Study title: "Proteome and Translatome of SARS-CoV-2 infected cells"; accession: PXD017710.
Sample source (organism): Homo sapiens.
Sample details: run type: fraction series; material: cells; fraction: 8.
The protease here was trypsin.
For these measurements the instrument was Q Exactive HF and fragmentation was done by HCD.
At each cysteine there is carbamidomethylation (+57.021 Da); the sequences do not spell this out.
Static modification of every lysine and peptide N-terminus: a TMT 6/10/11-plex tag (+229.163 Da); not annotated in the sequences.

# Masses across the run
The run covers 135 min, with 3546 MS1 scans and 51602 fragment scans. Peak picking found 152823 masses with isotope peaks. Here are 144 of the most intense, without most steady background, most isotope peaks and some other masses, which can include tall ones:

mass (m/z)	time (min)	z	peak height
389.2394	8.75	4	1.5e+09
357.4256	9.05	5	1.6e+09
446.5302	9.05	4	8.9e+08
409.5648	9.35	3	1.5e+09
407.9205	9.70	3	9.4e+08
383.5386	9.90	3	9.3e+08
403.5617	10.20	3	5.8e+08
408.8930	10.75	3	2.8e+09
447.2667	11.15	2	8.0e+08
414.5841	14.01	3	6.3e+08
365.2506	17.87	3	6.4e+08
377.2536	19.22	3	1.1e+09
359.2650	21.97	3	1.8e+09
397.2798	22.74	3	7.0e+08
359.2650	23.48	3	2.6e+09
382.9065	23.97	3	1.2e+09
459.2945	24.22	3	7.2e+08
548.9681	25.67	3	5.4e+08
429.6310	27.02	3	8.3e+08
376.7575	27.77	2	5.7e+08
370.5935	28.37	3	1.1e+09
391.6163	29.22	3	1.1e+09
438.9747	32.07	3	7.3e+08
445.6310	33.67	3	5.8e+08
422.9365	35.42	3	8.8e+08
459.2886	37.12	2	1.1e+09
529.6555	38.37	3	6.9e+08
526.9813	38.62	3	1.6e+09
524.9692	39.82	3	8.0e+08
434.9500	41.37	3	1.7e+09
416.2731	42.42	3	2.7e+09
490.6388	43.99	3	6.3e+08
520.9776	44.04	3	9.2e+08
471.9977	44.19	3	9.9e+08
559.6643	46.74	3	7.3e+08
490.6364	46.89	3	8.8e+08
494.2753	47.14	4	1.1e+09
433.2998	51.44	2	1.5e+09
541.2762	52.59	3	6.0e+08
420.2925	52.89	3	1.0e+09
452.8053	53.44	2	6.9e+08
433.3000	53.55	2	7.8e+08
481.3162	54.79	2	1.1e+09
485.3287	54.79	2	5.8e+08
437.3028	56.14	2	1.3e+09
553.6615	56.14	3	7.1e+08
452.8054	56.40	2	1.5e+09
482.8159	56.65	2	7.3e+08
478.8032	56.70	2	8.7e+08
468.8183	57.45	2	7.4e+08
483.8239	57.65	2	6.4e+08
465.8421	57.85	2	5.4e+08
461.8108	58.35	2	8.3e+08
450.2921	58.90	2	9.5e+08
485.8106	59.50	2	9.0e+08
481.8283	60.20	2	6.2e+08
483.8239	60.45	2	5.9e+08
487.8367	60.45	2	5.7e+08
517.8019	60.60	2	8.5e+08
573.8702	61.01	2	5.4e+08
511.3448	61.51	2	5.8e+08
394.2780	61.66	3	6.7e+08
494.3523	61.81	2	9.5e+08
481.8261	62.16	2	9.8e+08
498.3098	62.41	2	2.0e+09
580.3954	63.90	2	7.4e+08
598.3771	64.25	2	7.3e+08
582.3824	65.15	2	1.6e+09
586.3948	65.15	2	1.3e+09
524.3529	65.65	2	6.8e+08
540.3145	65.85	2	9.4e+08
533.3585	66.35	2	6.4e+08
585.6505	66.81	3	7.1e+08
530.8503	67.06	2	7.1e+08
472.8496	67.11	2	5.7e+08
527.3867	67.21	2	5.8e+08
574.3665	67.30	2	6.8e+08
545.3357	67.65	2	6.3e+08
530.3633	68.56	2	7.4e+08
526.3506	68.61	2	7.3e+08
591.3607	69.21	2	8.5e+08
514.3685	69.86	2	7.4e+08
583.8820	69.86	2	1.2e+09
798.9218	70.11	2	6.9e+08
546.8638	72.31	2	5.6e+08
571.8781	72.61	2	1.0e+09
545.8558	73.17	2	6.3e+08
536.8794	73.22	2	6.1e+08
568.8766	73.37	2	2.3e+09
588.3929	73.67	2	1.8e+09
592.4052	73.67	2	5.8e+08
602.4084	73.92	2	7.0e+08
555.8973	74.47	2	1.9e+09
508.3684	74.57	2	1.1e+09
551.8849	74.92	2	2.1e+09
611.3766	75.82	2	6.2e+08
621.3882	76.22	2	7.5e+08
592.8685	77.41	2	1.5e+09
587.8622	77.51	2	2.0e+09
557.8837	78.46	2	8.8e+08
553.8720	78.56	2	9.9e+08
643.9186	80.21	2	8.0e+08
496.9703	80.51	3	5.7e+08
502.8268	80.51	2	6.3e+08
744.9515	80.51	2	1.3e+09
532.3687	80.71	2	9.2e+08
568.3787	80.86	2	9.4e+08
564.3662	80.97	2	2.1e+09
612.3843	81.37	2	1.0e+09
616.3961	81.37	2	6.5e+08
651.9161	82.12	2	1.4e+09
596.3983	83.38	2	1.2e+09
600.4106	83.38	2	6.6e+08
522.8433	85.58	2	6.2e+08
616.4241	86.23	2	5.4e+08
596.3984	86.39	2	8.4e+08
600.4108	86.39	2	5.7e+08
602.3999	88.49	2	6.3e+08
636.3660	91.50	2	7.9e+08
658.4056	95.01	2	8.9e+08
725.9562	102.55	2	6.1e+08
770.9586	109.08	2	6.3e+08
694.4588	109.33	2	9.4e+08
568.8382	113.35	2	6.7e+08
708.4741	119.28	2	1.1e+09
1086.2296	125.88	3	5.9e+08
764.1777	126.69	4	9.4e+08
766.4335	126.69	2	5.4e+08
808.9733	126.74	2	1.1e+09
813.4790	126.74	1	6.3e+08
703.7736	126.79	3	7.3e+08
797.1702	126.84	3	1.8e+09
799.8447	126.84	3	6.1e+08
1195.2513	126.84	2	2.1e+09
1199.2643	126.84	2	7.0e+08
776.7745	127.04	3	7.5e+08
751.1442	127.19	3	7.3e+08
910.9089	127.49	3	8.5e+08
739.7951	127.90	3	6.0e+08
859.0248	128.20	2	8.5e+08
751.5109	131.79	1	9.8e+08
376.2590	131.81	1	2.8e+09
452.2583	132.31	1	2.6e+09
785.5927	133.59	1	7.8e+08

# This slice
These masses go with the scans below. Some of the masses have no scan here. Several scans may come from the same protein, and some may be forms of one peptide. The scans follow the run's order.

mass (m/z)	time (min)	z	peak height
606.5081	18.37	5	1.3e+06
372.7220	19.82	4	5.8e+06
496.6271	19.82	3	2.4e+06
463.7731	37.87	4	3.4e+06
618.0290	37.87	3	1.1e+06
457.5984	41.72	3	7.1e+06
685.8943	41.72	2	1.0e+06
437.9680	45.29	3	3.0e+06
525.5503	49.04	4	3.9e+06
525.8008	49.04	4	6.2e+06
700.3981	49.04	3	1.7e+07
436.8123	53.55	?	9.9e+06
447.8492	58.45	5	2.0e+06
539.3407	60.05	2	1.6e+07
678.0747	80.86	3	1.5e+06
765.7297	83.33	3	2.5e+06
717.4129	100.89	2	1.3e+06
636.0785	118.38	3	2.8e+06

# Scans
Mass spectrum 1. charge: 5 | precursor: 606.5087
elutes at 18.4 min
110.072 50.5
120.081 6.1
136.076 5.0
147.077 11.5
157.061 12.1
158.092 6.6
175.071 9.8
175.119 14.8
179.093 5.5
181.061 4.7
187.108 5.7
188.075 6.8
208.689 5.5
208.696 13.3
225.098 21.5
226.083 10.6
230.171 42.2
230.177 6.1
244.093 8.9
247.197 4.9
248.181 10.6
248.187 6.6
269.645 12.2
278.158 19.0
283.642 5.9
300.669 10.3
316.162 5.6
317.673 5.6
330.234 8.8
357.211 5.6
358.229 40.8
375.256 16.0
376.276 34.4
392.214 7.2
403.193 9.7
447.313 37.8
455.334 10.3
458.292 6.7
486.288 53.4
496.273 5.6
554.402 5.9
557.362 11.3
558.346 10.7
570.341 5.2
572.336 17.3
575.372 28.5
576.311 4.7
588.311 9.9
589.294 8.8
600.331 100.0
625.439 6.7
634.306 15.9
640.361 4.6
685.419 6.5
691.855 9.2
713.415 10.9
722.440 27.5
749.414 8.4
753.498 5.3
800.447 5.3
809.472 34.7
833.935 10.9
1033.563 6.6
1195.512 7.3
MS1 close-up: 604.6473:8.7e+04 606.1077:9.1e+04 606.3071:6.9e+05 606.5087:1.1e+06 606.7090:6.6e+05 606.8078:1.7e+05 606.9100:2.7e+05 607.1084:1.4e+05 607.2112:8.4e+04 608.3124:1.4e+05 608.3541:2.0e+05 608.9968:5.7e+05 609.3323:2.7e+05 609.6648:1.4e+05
Peaks accounted for:
- y1, 376.276
- y2, 447.313
- y3, 575.372
- y4, 722.440
- y5, 809.472
- y7, 1033.563
- y10^2, 691.855
- y12^2, 833.935
- b1, 358.229
- b2, 486.288
- b3, 600.331
- b4, 713.415
- b5, 800.447
- y3-H2O, 557.362
- y3-NH3, 558.346
- a1, 330.234
- a2, 458.292
- a3, 572.336
- a4, 685.419
- SS-CO internal, 147.077
- SS-H2O internal, 157.061
- SS internal, 175.071
- SH internal, 225.098
- DQ internal, 244.093
- Imm-H, 110.072
- Imm-F, 120.081
- tag ion, 230.171
Sequence: QQNLSSSSNADQRPHDSHSFQAK as its M+1 isotope
Est. probability: 99%
Protein: SWI/SNF-related matrix-associated actin-dependent regulator of chromatin subfamily A-like protein 1 (SMARCAL1, Q9NZC9)

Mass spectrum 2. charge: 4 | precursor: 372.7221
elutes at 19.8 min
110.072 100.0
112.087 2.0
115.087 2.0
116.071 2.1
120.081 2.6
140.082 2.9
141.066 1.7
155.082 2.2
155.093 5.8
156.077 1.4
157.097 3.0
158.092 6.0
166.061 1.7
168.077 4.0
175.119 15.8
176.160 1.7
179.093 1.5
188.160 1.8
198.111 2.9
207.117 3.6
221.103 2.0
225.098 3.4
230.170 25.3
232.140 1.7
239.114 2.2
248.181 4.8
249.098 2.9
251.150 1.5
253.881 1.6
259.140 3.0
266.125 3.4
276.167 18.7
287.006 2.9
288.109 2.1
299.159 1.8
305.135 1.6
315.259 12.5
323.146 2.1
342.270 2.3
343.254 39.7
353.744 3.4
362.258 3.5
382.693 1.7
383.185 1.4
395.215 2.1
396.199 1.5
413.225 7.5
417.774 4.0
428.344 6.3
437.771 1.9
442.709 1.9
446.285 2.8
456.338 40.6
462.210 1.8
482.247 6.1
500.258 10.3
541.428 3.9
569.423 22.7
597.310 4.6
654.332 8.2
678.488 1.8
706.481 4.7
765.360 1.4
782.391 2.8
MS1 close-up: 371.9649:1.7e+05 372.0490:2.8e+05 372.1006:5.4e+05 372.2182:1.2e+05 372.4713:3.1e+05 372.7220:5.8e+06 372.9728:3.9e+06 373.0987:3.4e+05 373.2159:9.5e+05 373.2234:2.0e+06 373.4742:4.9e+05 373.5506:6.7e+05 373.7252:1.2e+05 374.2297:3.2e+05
Peaks accounted for:
- y1, 175.119
- y2, 276.167
- y3, 413.225
- y3^2, 207.117
- y4, 500.258
- y5, 597.310
- y5^2, 299.159
- y6, 654.332
- y7, 782.391
- b1, 343.254
- b2, 456.338
- b3, 569.423
- b4, 706.481
- b4^2, 353.744
- b5^2, 417.774
- b6^2, 446.285
- y1-NH3, 158.092
- y2-NH3, 259.140
- y3-H2O, 395.215
- y3-NH3, 396.199
- y3-H2O^2, 198.111
- y4-H2O, 482.247
- y7-NH3, 765.360
- y7-H2O^2, 382.693
- y7-NH3^2, 383.185
- b6-NH3^2, 437.771
- a1, 315.259
- a2, 428.344
- a3, 541.428
- a4, 678.488
- GP internal, 155.082
- HT-H2O internal, 221.103
- SH internal, 225.098
- HT internal, 239.114
- IH internal, 251.150
- HQ internal, 266.125
- HQG internal, 323.146
- Imm-H, 110.072
- Imm-R-NH3, 112.087
- tag ion, 230.170
Sequence: LLIHQGPSHTR
Est. probability: 99%
Protein: Ankyrin repeat and SAM domain-containing protein 1A (ANKS1A, Q92625)

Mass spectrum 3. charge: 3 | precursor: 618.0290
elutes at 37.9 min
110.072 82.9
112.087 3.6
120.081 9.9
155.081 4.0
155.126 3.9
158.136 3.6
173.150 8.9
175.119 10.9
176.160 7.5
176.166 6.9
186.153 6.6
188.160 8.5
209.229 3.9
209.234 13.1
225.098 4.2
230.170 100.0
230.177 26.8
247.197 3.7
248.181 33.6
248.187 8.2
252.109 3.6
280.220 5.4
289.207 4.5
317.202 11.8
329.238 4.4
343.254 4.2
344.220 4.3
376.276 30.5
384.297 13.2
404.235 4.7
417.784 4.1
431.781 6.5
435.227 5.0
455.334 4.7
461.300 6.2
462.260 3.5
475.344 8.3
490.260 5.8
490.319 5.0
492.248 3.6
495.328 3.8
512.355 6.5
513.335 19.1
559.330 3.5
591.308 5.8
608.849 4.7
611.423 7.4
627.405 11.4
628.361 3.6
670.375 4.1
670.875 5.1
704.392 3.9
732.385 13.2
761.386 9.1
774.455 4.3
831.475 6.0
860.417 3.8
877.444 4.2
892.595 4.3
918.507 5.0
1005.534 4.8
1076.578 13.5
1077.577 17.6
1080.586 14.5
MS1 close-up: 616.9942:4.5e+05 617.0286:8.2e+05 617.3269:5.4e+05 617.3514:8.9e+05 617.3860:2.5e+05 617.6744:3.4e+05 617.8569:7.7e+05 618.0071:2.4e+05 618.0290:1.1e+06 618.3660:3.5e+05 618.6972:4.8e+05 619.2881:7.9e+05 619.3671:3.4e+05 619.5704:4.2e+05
Peaks accounted for:
- y1, 376.276
- y2, 513.335
- y3, 628.361
- b3^2, 431.781
- b7^2, 670.375
- y2-H2O, 495.328
- Imm-H, 110.072
- Imm-F, 120.081
- tag ion, 230.170
- b7^2 13C, 670.875
Sequence: KFQSFQDHK
Est. probability: 95%
Protein: Protein FRG1 (FRG1, Q14331)

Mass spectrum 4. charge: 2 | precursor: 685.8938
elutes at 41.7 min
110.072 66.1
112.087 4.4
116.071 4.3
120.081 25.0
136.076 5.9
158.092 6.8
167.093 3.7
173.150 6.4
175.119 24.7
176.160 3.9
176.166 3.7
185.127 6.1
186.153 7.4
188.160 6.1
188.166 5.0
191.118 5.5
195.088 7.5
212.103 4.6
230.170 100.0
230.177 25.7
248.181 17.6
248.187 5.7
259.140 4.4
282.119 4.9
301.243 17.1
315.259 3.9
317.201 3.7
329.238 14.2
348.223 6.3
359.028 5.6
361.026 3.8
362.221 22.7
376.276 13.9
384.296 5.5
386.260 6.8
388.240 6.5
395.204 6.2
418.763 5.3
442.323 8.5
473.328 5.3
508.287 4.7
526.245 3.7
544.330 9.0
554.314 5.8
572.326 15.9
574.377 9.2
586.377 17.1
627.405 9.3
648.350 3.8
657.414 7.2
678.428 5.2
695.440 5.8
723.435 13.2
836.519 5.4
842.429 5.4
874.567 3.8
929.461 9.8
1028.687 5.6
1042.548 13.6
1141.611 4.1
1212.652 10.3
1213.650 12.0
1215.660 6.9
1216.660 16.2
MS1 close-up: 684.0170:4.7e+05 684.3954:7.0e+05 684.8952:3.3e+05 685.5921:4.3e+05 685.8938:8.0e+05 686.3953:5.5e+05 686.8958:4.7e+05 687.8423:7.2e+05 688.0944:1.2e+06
Peaks accounted for:
- y1, 175.119
- y5, 648.350
- y7, 842.429
- y8, 929.461
- y9, 1042.548
- b1, 329.238
- b2, 442.323
- b4, 586.377
- b5, 723.435
- b5^2, 362.221
- b6, 836.519
- b6^2, 418.763
- y1-NH3, 158.092
- y2-NH3, 259.140
- a1, 301.243
- a5, 695.440
- SGH internal, 282.119
- LSGH internal, 395.204
- Imm-H, 110.072
- Imm-R-NH3, 112.087
- tag ion, 230.170
Sequence: VLSGHLMQTR
Est. probability: 99%
Protein: Zinc finger CCCH domain-containing protein 14 (ZC3H14, Q6PJT7)

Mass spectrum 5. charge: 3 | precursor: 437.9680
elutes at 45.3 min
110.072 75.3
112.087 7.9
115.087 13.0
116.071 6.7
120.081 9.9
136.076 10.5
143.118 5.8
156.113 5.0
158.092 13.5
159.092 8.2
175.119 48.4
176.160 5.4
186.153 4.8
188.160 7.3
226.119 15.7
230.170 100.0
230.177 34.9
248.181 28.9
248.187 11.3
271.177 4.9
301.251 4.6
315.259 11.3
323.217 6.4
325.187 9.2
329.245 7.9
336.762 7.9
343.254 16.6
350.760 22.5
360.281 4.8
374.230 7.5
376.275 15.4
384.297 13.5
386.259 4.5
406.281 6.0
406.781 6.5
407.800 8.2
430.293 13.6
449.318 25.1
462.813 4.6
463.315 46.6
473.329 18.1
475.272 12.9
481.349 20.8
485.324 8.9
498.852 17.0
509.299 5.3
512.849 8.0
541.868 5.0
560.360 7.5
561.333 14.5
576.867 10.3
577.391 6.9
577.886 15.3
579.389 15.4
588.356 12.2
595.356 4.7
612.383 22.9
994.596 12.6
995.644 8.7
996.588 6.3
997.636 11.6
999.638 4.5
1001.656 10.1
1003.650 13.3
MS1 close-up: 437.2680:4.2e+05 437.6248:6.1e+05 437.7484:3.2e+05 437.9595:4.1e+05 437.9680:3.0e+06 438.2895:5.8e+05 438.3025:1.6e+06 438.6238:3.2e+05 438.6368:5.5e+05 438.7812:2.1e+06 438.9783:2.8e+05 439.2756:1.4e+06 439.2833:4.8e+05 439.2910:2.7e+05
Peaks accounted for:
- y1, 175.119
- y5, 612.383
- y6^2, 485.324
- b1, 343.254
- b2^2, 350.760
- b4^2, 463.315
- b5^2, 512.849
- y1-NH3, 158.092
- y2-NH3, 271.177
- y5-NH3, 595.356
- a1, 315.259
- PQV internal, 325.187
- Imm-R-NH3, 112.087
- tag ion, 230.170
Sequence: LKPQVLR
Est. probability: 98%
Protein: Inactive rhomboid protein 1 (RHBDF1, Q96CC6)

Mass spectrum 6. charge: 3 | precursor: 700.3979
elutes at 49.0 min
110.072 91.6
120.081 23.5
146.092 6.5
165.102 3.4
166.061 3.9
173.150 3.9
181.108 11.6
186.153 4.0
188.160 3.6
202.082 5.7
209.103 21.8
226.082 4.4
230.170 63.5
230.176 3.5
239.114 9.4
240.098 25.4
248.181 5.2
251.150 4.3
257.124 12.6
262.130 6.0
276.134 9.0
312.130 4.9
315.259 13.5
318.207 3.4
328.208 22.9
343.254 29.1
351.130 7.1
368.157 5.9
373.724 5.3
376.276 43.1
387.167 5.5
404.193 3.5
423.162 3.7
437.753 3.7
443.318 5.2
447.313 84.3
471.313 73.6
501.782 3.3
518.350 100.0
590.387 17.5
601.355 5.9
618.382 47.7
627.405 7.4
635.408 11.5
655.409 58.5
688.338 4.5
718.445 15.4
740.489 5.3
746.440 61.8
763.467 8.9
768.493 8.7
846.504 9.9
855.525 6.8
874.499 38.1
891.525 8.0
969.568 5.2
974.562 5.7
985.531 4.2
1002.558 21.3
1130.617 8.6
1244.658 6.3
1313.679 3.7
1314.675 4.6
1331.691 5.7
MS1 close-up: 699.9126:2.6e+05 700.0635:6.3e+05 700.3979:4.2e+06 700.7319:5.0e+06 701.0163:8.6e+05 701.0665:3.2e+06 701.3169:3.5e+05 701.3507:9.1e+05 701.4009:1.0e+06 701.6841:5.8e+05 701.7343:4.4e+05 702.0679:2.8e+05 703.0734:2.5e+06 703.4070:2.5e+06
Peaks accounted for:
- y1, 376.276
- y2, 447.313
- y3, 518.350
- y4, 655.409
- y4^2, 328.208
- y5, 768.493
- y6, 855.525
- y7, 969.568
- b1, 343.254
- b2, 471.313
- b3, 618.382
- b4, 746.440
- b5, 874.499
- b6, 1002.558
- b7, 1130.617
- b8, 1244.658
- b9, 1331.691
- b3-NH3, 601.355
- b6-NH3, 985.531
- b9-H2O, 1313.679
- b9-NH3, 1314.675
- a1, 315.259
- a2, 443.318
- a3, 590.387
- a4, 718.445
- a5, 846.504
- a6, 974.562
- HA-CO internal, 181.108
- NS internal, 202.082
- HA internal, 209.103
- IH internal, 251.150
- QQ internal, 257.124
- QF internal, 276.134
- QFQ internal, 404.193
- Imm-H, 110.072
- Imm-F, 120.081
- tag ion, 230.170
Sequence: LQFQQQQNSIHAAK
Est. probability: 99%
Protein: Zinc finger CCCH domain-containing protein 14 (ZC3H14, Q6PJT7)

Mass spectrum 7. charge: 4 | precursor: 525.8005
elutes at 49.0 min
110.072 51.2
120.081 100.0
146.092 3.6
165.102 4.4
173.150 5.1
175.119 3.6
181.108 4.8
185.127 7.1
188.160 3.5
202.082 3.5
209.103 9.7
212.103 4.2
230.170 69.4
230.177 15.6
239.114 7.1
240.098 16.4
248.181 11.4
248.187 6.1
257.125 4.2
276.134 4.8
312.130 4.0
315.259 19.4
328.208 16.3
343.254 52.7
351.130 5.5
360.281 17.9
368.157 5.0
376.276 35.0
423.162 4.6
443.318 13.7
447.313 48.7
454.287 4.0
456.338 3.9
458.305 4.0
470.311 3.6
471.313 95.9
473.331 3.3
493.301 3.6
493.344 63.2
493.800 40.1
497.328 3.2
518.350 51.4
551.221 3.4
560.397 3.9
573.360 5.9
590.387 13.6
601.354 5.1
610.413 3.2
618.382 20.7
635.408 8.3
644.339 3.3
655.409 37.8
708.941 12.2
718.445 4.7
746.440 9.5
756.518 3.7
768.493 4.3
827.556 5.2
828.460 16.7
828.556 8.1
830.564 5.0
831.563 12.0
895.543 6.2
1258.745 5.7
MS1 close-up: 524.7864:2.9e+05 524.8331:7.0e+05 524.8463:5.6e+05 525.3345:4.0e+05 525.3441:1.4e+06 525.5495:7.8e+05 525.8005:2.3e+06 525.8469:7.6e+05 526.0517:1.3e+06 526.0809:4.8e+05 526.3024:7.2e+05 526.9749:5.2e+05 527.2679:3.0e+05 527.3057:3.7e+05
Peaks accounted for:
- y1, 376.276
- y2, 447.313
- y3, 518.350
- y4, 655.409
- y4^2, 328.208
- y5, 768.493
- b1, 343.254
- b2, 471.313
- b3, 618.382
- b4, 746.440
- b2-NH3, 454.287
- b3-NH3, 601.354
- a1, 315.259
- a2, 443.318
- a3, 590.387
- a4, 718.445
- HA-CO internal, 181.108
- NS internal, 202.082
- HA internal, 209.103
- QQ internal, 257.125
- QF internal, 276.134
- Imm-H, 110.072
- Imm-F, 120.081
- tag ion, 230.170
Sequence: LQFQQQQNSIHAAK as its M+1 isotope
Est. probability: 99%
Protein: Zinc finger CCCH domain-containing protein 14 (ZC3H14, Q6PJT7)

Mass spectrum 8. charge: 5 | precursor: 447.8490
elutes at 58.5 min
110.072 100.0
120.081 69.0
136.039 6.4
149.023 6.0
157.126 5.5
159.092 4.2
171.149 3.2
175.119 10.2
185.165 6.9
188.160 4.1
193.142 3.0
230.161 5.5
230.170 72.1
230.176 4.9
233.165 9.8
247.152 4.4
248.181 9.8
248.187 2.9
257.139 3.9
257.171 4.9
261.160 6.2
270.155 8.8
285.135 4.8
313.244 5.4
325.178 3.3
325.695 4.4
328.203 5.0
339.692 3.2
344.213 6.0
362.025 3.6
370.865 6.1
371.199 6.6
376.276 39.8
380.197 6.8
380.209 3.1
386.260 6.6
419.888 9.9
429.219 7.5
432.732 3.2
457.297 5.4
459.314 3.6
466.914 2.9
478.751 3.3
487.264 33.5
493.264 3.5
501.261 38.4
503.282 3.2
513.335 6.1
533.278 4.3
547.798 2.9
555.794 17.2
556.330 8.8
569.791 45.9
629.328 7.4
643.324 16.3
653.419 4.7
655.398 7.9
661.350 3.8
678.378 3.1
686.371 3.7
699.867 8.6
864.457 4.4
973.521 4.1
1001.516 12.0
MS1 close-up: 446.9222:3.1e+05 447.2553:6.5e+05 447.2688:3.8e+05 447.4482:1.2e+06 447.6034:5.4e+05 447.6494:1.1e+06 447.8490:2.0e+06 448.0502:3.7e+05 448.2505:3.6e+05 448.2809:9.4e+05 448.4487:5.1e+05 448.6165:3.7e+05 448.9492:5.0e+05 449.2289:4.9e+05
Peaks accounted for:
- y1, 376.276
- b3, 678.378
- b3^2, 339.692
- b4, 864.457
- b4^2, 432.732
- b5, 1001.516
- b5^2, 501.261
- b6^2, 569.791
- b6^3, 380.197
- b7^2, 643.324
- b7^3, 429.219
- b8^2, 699.867
- b8^3, 466.914
- y2-CH4SO, 459.314
- b3-NH3, 661.350
- a5, 973.521
- FL-CO internal, 233.165
- HF-CO internal, 257.139
- FL internal, 261.160
- HF internal, 285.135
- Imm-H, 110.072
- Imm-F, 120.081
- Imm-W, 159.092
- tag ion, 230.170
Sequence: YREWHHFLVVNM(ox)K as its M+2 isotope
Est. probability: 95%
Protein: Phosphatidylethanolamine-binding protein 1 (PEBP1, P30086)

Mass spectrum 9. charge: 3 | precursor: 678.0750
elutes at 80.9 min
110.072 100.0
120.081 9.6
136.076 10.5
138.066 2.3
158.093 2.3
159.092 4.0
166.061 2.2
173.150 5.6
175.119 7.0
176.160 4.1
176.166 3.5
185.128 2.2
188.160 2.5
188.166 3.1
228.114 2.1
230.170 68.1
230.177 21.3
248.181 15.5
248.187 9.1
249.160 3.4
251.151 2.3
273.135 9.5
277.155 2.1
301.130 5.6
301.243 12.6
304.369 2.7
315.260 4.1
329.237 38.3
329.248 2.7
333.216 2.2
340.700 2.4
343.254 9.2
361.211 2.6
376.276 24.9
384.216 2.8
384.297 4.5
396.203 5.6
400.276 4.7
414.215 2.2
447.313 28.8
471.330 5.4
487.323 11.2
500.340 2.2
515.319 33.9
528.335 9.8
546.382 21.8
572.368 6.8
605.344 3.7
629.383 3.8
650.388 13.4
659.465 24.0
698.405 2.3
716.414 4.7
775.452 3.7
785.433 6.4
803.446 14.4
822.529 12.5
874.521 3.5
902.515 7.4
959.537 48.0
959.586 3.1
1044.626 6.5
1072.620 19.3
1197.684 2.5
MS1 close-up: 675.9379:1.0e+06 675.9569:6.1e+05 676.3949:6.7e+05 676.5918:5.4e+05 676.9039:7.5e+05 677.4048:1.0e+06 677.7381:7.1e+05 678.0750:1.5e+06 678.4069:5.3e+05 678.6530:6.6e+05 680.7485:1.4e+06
Peaks accounted for:
- y1, 376.276
- y2, 447.313
- y3, 546.382
- y4, 659.465
- y5, 822.529
- y6, 959.586
- b1, 343.254
- b2, 400.276
- b3, 528.335
- b4, 629.383
- b5, 716.414
- b6, 803.446
- b7, 902.515
- b8, 959.537
- b9, 1072.620
- b10^2, 605.344
- b5-H2O, 698.405
- b6-H2O, 785.433
- a1, 315.260
- a3, 500.340
- a6, 775.452
- a7, 874.521
- a9, 1044.626
- YL-CO internal, 249.160
- IH internal, 251.151
- HY-CO internal, 273.135
- YL internal, 277.155
- HY internal, 301.130
- IHY internal, 414.215
- Imm-H, 110.072
- Imm-Y, 136.076
- tag ion, 230.170
Sequence: IGQTSSVGIHYLVAK as its M+1 isotope
Est. probability: 99%
Protein: SWI/SNF-related matrix-associated actin-dependent regulator of chromatin subfamily A-like protein 1 (SMARCAL1, Q9NZC9)

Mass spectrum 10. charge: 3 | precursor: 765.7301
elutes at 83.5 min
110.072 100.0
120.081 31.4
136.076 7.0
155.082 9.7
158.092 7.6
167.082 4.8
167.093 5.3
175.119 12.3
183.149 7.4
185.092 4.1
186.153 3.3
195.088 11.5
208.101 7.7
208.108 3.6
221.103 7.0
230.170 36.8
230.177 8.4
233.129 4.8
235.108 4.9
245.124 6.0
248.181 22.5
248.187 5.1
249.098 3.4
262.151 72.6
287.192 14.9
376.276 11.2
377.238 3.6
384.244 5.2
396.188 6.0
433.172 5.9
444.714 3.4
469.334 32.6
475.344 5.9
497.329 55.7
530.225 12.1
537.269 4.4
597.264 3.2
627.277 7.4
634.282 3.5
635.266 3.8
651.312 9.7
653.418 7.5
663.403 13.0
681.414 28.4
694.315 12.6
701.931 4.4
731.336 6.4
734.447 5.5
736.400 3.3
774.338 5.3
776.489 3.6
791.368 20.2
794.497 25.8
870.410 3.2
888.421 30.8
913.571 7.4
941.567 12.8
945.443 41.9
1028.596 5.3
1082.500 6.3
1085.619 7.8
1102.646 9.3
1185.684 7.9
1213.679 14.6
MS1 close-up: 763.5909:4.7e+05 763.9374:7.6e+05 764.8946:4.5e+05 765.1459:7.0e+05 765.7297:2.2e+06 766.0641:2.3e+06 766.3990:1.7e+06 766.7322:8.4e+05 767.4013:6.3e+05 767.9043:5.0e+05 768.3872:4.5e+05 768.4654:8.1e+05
Peaks accounted for:
- y1, 175.119
- y2, 262.151
- y5, 597.264
- y6, 694.315
- y7, 791.368
- y7^2, 396.188
- y8, 888.421
- y8^2, 444.714
- y9, 945.443
- y10, 1082.500
- b1, 287.192
- b2, 384.244
- b3, 497.329
- b5, 681.414
- b6, 794.497
- b7, 941.567
- b8, 1028.596
- b9, 1085.619
- b10, 1213.679
- y1-NH3, 158.092
- y2-NH3, 245.124
- y7-NH3, 774.338
- y8-H2O, 870.410
- b5-H2O, 663.403
- b6-H2O, 776.489
- a3, 469.334
- a5, 653.418
- a7, 913.571
- a10, 1185.684
- GP internal, 155.082
- PS-H2O internal, 167.082
- HG-CO internal, 167.093
- PS internal, 185.092
- HG internal, 195.088
- FS internal, 235.108
- PYGD internal, 433.172
- PPYGD internal, 530.225
- PPPYGD internal, 627.277
- Imm-H, 110.072
- Imm-F, 120.081
- Imm-Y, 136.076
- tag ion, 230.170
Sequence: GPIPSLFSGQHGPPPYGDSR
Est. probability: 99%
Protein: Death-inducer obliterator 1 (DIDO1, Q9BTC0)

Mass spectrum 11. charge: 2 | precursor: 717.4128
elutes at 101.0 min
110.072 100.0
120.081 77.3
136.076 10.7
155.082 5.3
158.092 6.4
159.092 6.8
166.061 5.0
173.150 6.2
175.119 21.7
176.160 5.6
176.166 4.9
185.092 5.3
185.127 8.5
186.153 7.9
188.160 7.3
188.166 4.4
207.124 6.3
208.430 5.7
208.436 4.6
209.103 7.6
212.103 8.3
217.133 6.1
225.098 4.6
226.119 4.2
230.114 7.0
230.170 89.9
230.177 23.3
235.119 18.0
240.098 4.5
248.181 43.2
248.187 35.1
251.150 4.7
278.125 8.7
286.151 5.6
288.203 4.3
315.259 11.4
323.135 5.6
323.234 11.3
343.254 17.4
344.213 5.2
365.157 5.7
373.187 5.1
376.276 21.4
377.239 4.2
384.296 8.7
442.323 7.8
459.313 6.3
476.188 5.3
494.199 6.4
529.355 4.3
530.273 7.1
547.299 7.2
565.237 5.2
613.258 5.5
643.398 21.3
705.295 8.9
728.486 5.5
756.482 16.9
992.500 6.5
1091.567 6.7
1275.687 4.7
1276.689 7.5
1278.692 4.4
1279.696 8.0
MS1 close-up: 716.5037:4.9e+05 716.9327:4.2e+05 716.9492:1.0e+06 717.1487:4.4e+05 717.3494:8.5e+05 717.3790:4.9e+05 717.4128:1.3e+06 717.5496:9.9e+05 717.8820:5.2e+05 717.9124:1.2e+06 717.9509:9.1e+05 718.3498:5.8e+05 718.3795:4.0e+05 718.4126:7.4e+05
Peaks accounted for:
- y1, 175.119
- y4, 547.299
- y8, 992.500
- y9, 1091.567
- b1, 343.254
- b2, 442.323
- b3, 529.355
- b4, 643.398
- b5, 756.482
- y1-NH3, 158.092
- y2-NH3, 286.151
- y4-NH3, 530.273
- a1, 315.259
- a5, 728.486
- PFQ internal, 373.187
- Imm-F, 120.081
- tag ion, 230.170
Sequence: LVSNLMPFQR
Est. probability: 99%
Protein: SWI/SNF-related matrix-associated actin-dependent regulator of chromatin subfamily A-like protein 1 (SMARCAL1, Q9NZC9)

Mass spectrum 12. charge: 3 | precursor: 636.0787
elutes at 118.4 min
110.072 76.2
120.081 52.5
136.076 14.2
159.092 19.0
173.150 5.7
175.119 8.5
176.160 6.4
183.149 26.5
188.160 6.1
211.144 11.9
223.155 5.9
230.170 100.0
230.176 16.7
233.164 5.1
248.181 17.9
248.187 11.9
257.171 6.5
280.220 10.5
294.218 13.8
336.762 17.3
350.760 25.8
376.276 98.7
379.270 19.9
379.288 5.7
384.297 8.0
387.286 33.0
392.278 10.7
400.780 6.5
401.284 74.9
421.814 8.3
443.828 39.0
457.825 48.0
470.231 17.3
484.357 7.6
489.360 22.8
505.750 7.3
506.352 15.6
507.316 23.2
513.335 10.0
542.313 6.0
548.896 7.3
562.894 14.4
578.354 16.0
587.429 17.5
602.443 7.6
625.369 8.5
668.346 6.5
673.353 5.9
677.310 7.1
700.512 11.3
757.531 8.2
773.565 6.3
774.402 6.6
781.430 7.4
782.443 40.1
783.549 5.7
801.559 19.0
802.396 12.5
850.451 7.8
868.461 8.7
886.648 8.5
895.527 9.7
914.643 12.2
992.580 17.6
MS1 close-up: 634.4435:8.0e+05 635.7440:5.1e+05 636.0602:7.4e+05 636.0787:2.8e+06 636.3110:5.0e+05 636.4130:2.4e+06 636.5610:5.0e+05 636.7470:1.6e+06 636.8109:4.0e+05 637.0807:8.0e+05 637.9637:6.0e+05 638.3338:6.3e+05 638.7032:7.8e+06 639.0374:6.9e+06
Peaks accounted for:
- y1, 376.276
- y2, 507.316
- y3, 578.354
- y5, 782.443
- y6, 895.527
- y7, 992.580
- b1, 587.429
- b1^2, 294.218
- b2, 700.512
- b2^2, 350.760
- b3, 801.559
- b3^2, 401.284
- b4, 914.643
- b4^2, 457.825
- b5^2, 506.352
- b6^2, 562.894
- b3-H2O, 783.549
- b3-H2O^2, 392.278
- a3, 773.565
- a4, 886.648
- LP-CO internal, 183.149
- LP internal, 211.144
- Imm-F, 120.081
- tag ion, 230.170
Sequence: KLTLPLFGAMK
Est. probability: 99%
Protein: Kanadaptin (SLC4A1AP, Q9BWU0)

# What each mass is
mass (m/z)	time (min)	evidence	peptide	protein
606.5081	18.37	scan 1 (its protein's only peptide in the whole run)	QQNLSSSSNADQRPHDSHSFQAK as its M+1 isotope	SMARCAL1 (rests on one peptide)
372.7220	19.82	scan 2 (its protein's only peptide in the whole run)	LLIHQGPSHTR	ANKS1A (rests on one peptide)
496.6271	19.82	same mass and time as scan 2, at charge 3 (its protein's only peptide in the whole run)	LLIHQGPSHTR	ANKS1A (rests on one peptide)
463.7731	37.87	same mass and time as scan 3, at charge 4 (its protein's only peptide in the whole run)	KFQSFQDHK	FRG1 (rests on one peptide)
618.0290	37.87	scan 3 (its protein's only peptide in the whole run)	KFQSFQDHK	FRG1 (rests on one peptide)
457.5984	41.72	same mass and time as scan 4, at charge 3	VLSGHLMQTR	ZC3H14
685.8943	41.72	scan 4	VLSGHLMQTR	ZC3H14
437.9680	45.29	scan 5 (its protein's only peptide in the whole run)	LKPQVLR	RHBDF1 (rests on one peptide)
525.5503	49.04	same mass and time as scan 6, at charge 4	LQFQQQQNSIHAAK	ZC3H14
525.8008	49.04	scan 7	LQFQQQQNSIHAAK as its M+1 isotope	ZC3H14
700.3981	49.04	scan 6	LQFQQQQNSIHAAK	ZC3H14
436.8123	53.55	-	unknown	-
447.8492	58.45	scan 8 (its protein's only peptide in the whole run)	YREWHHFLVVNM(ox)K as its M+2 isotope	PEBP1 (rests on one peptide)
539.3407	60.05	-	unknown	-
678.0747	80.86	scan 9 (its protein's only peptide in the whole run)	IGQTSSVGIHYLVAK as its M+1 isotope	SMARCAL1 (rests on one peptide)
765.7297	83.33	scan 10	GPIPSLFSGQHGPPPYGDSR	DIDO1
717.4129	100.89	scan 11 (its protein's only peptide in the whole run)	LVSNLMPFQR	SMARCAL1 (rests on one peptide)
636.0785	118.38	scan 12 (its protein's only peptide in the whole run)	KLTLPLFGAMK	SLC4A1AP (rests on one peptide)

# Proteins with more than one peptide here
- Scans 1, 9 and 11: 3 peptides of SWI/SNF-related matrix-associated actin-dependent regulator of chromatin subfamily A-like protein 1 (SMARCAL1, Q9NZC9). These scans cover residues 73-95, 432-441 and 821-835 of its 954 residues.
- Scans 4, 6 and 7: 2 peptides of Zinc finger CCCH domain-containing protein 14 (ZC3H14, Q6PJT7). These scans cover residues 232-245 and 496-505 of its 736 residues.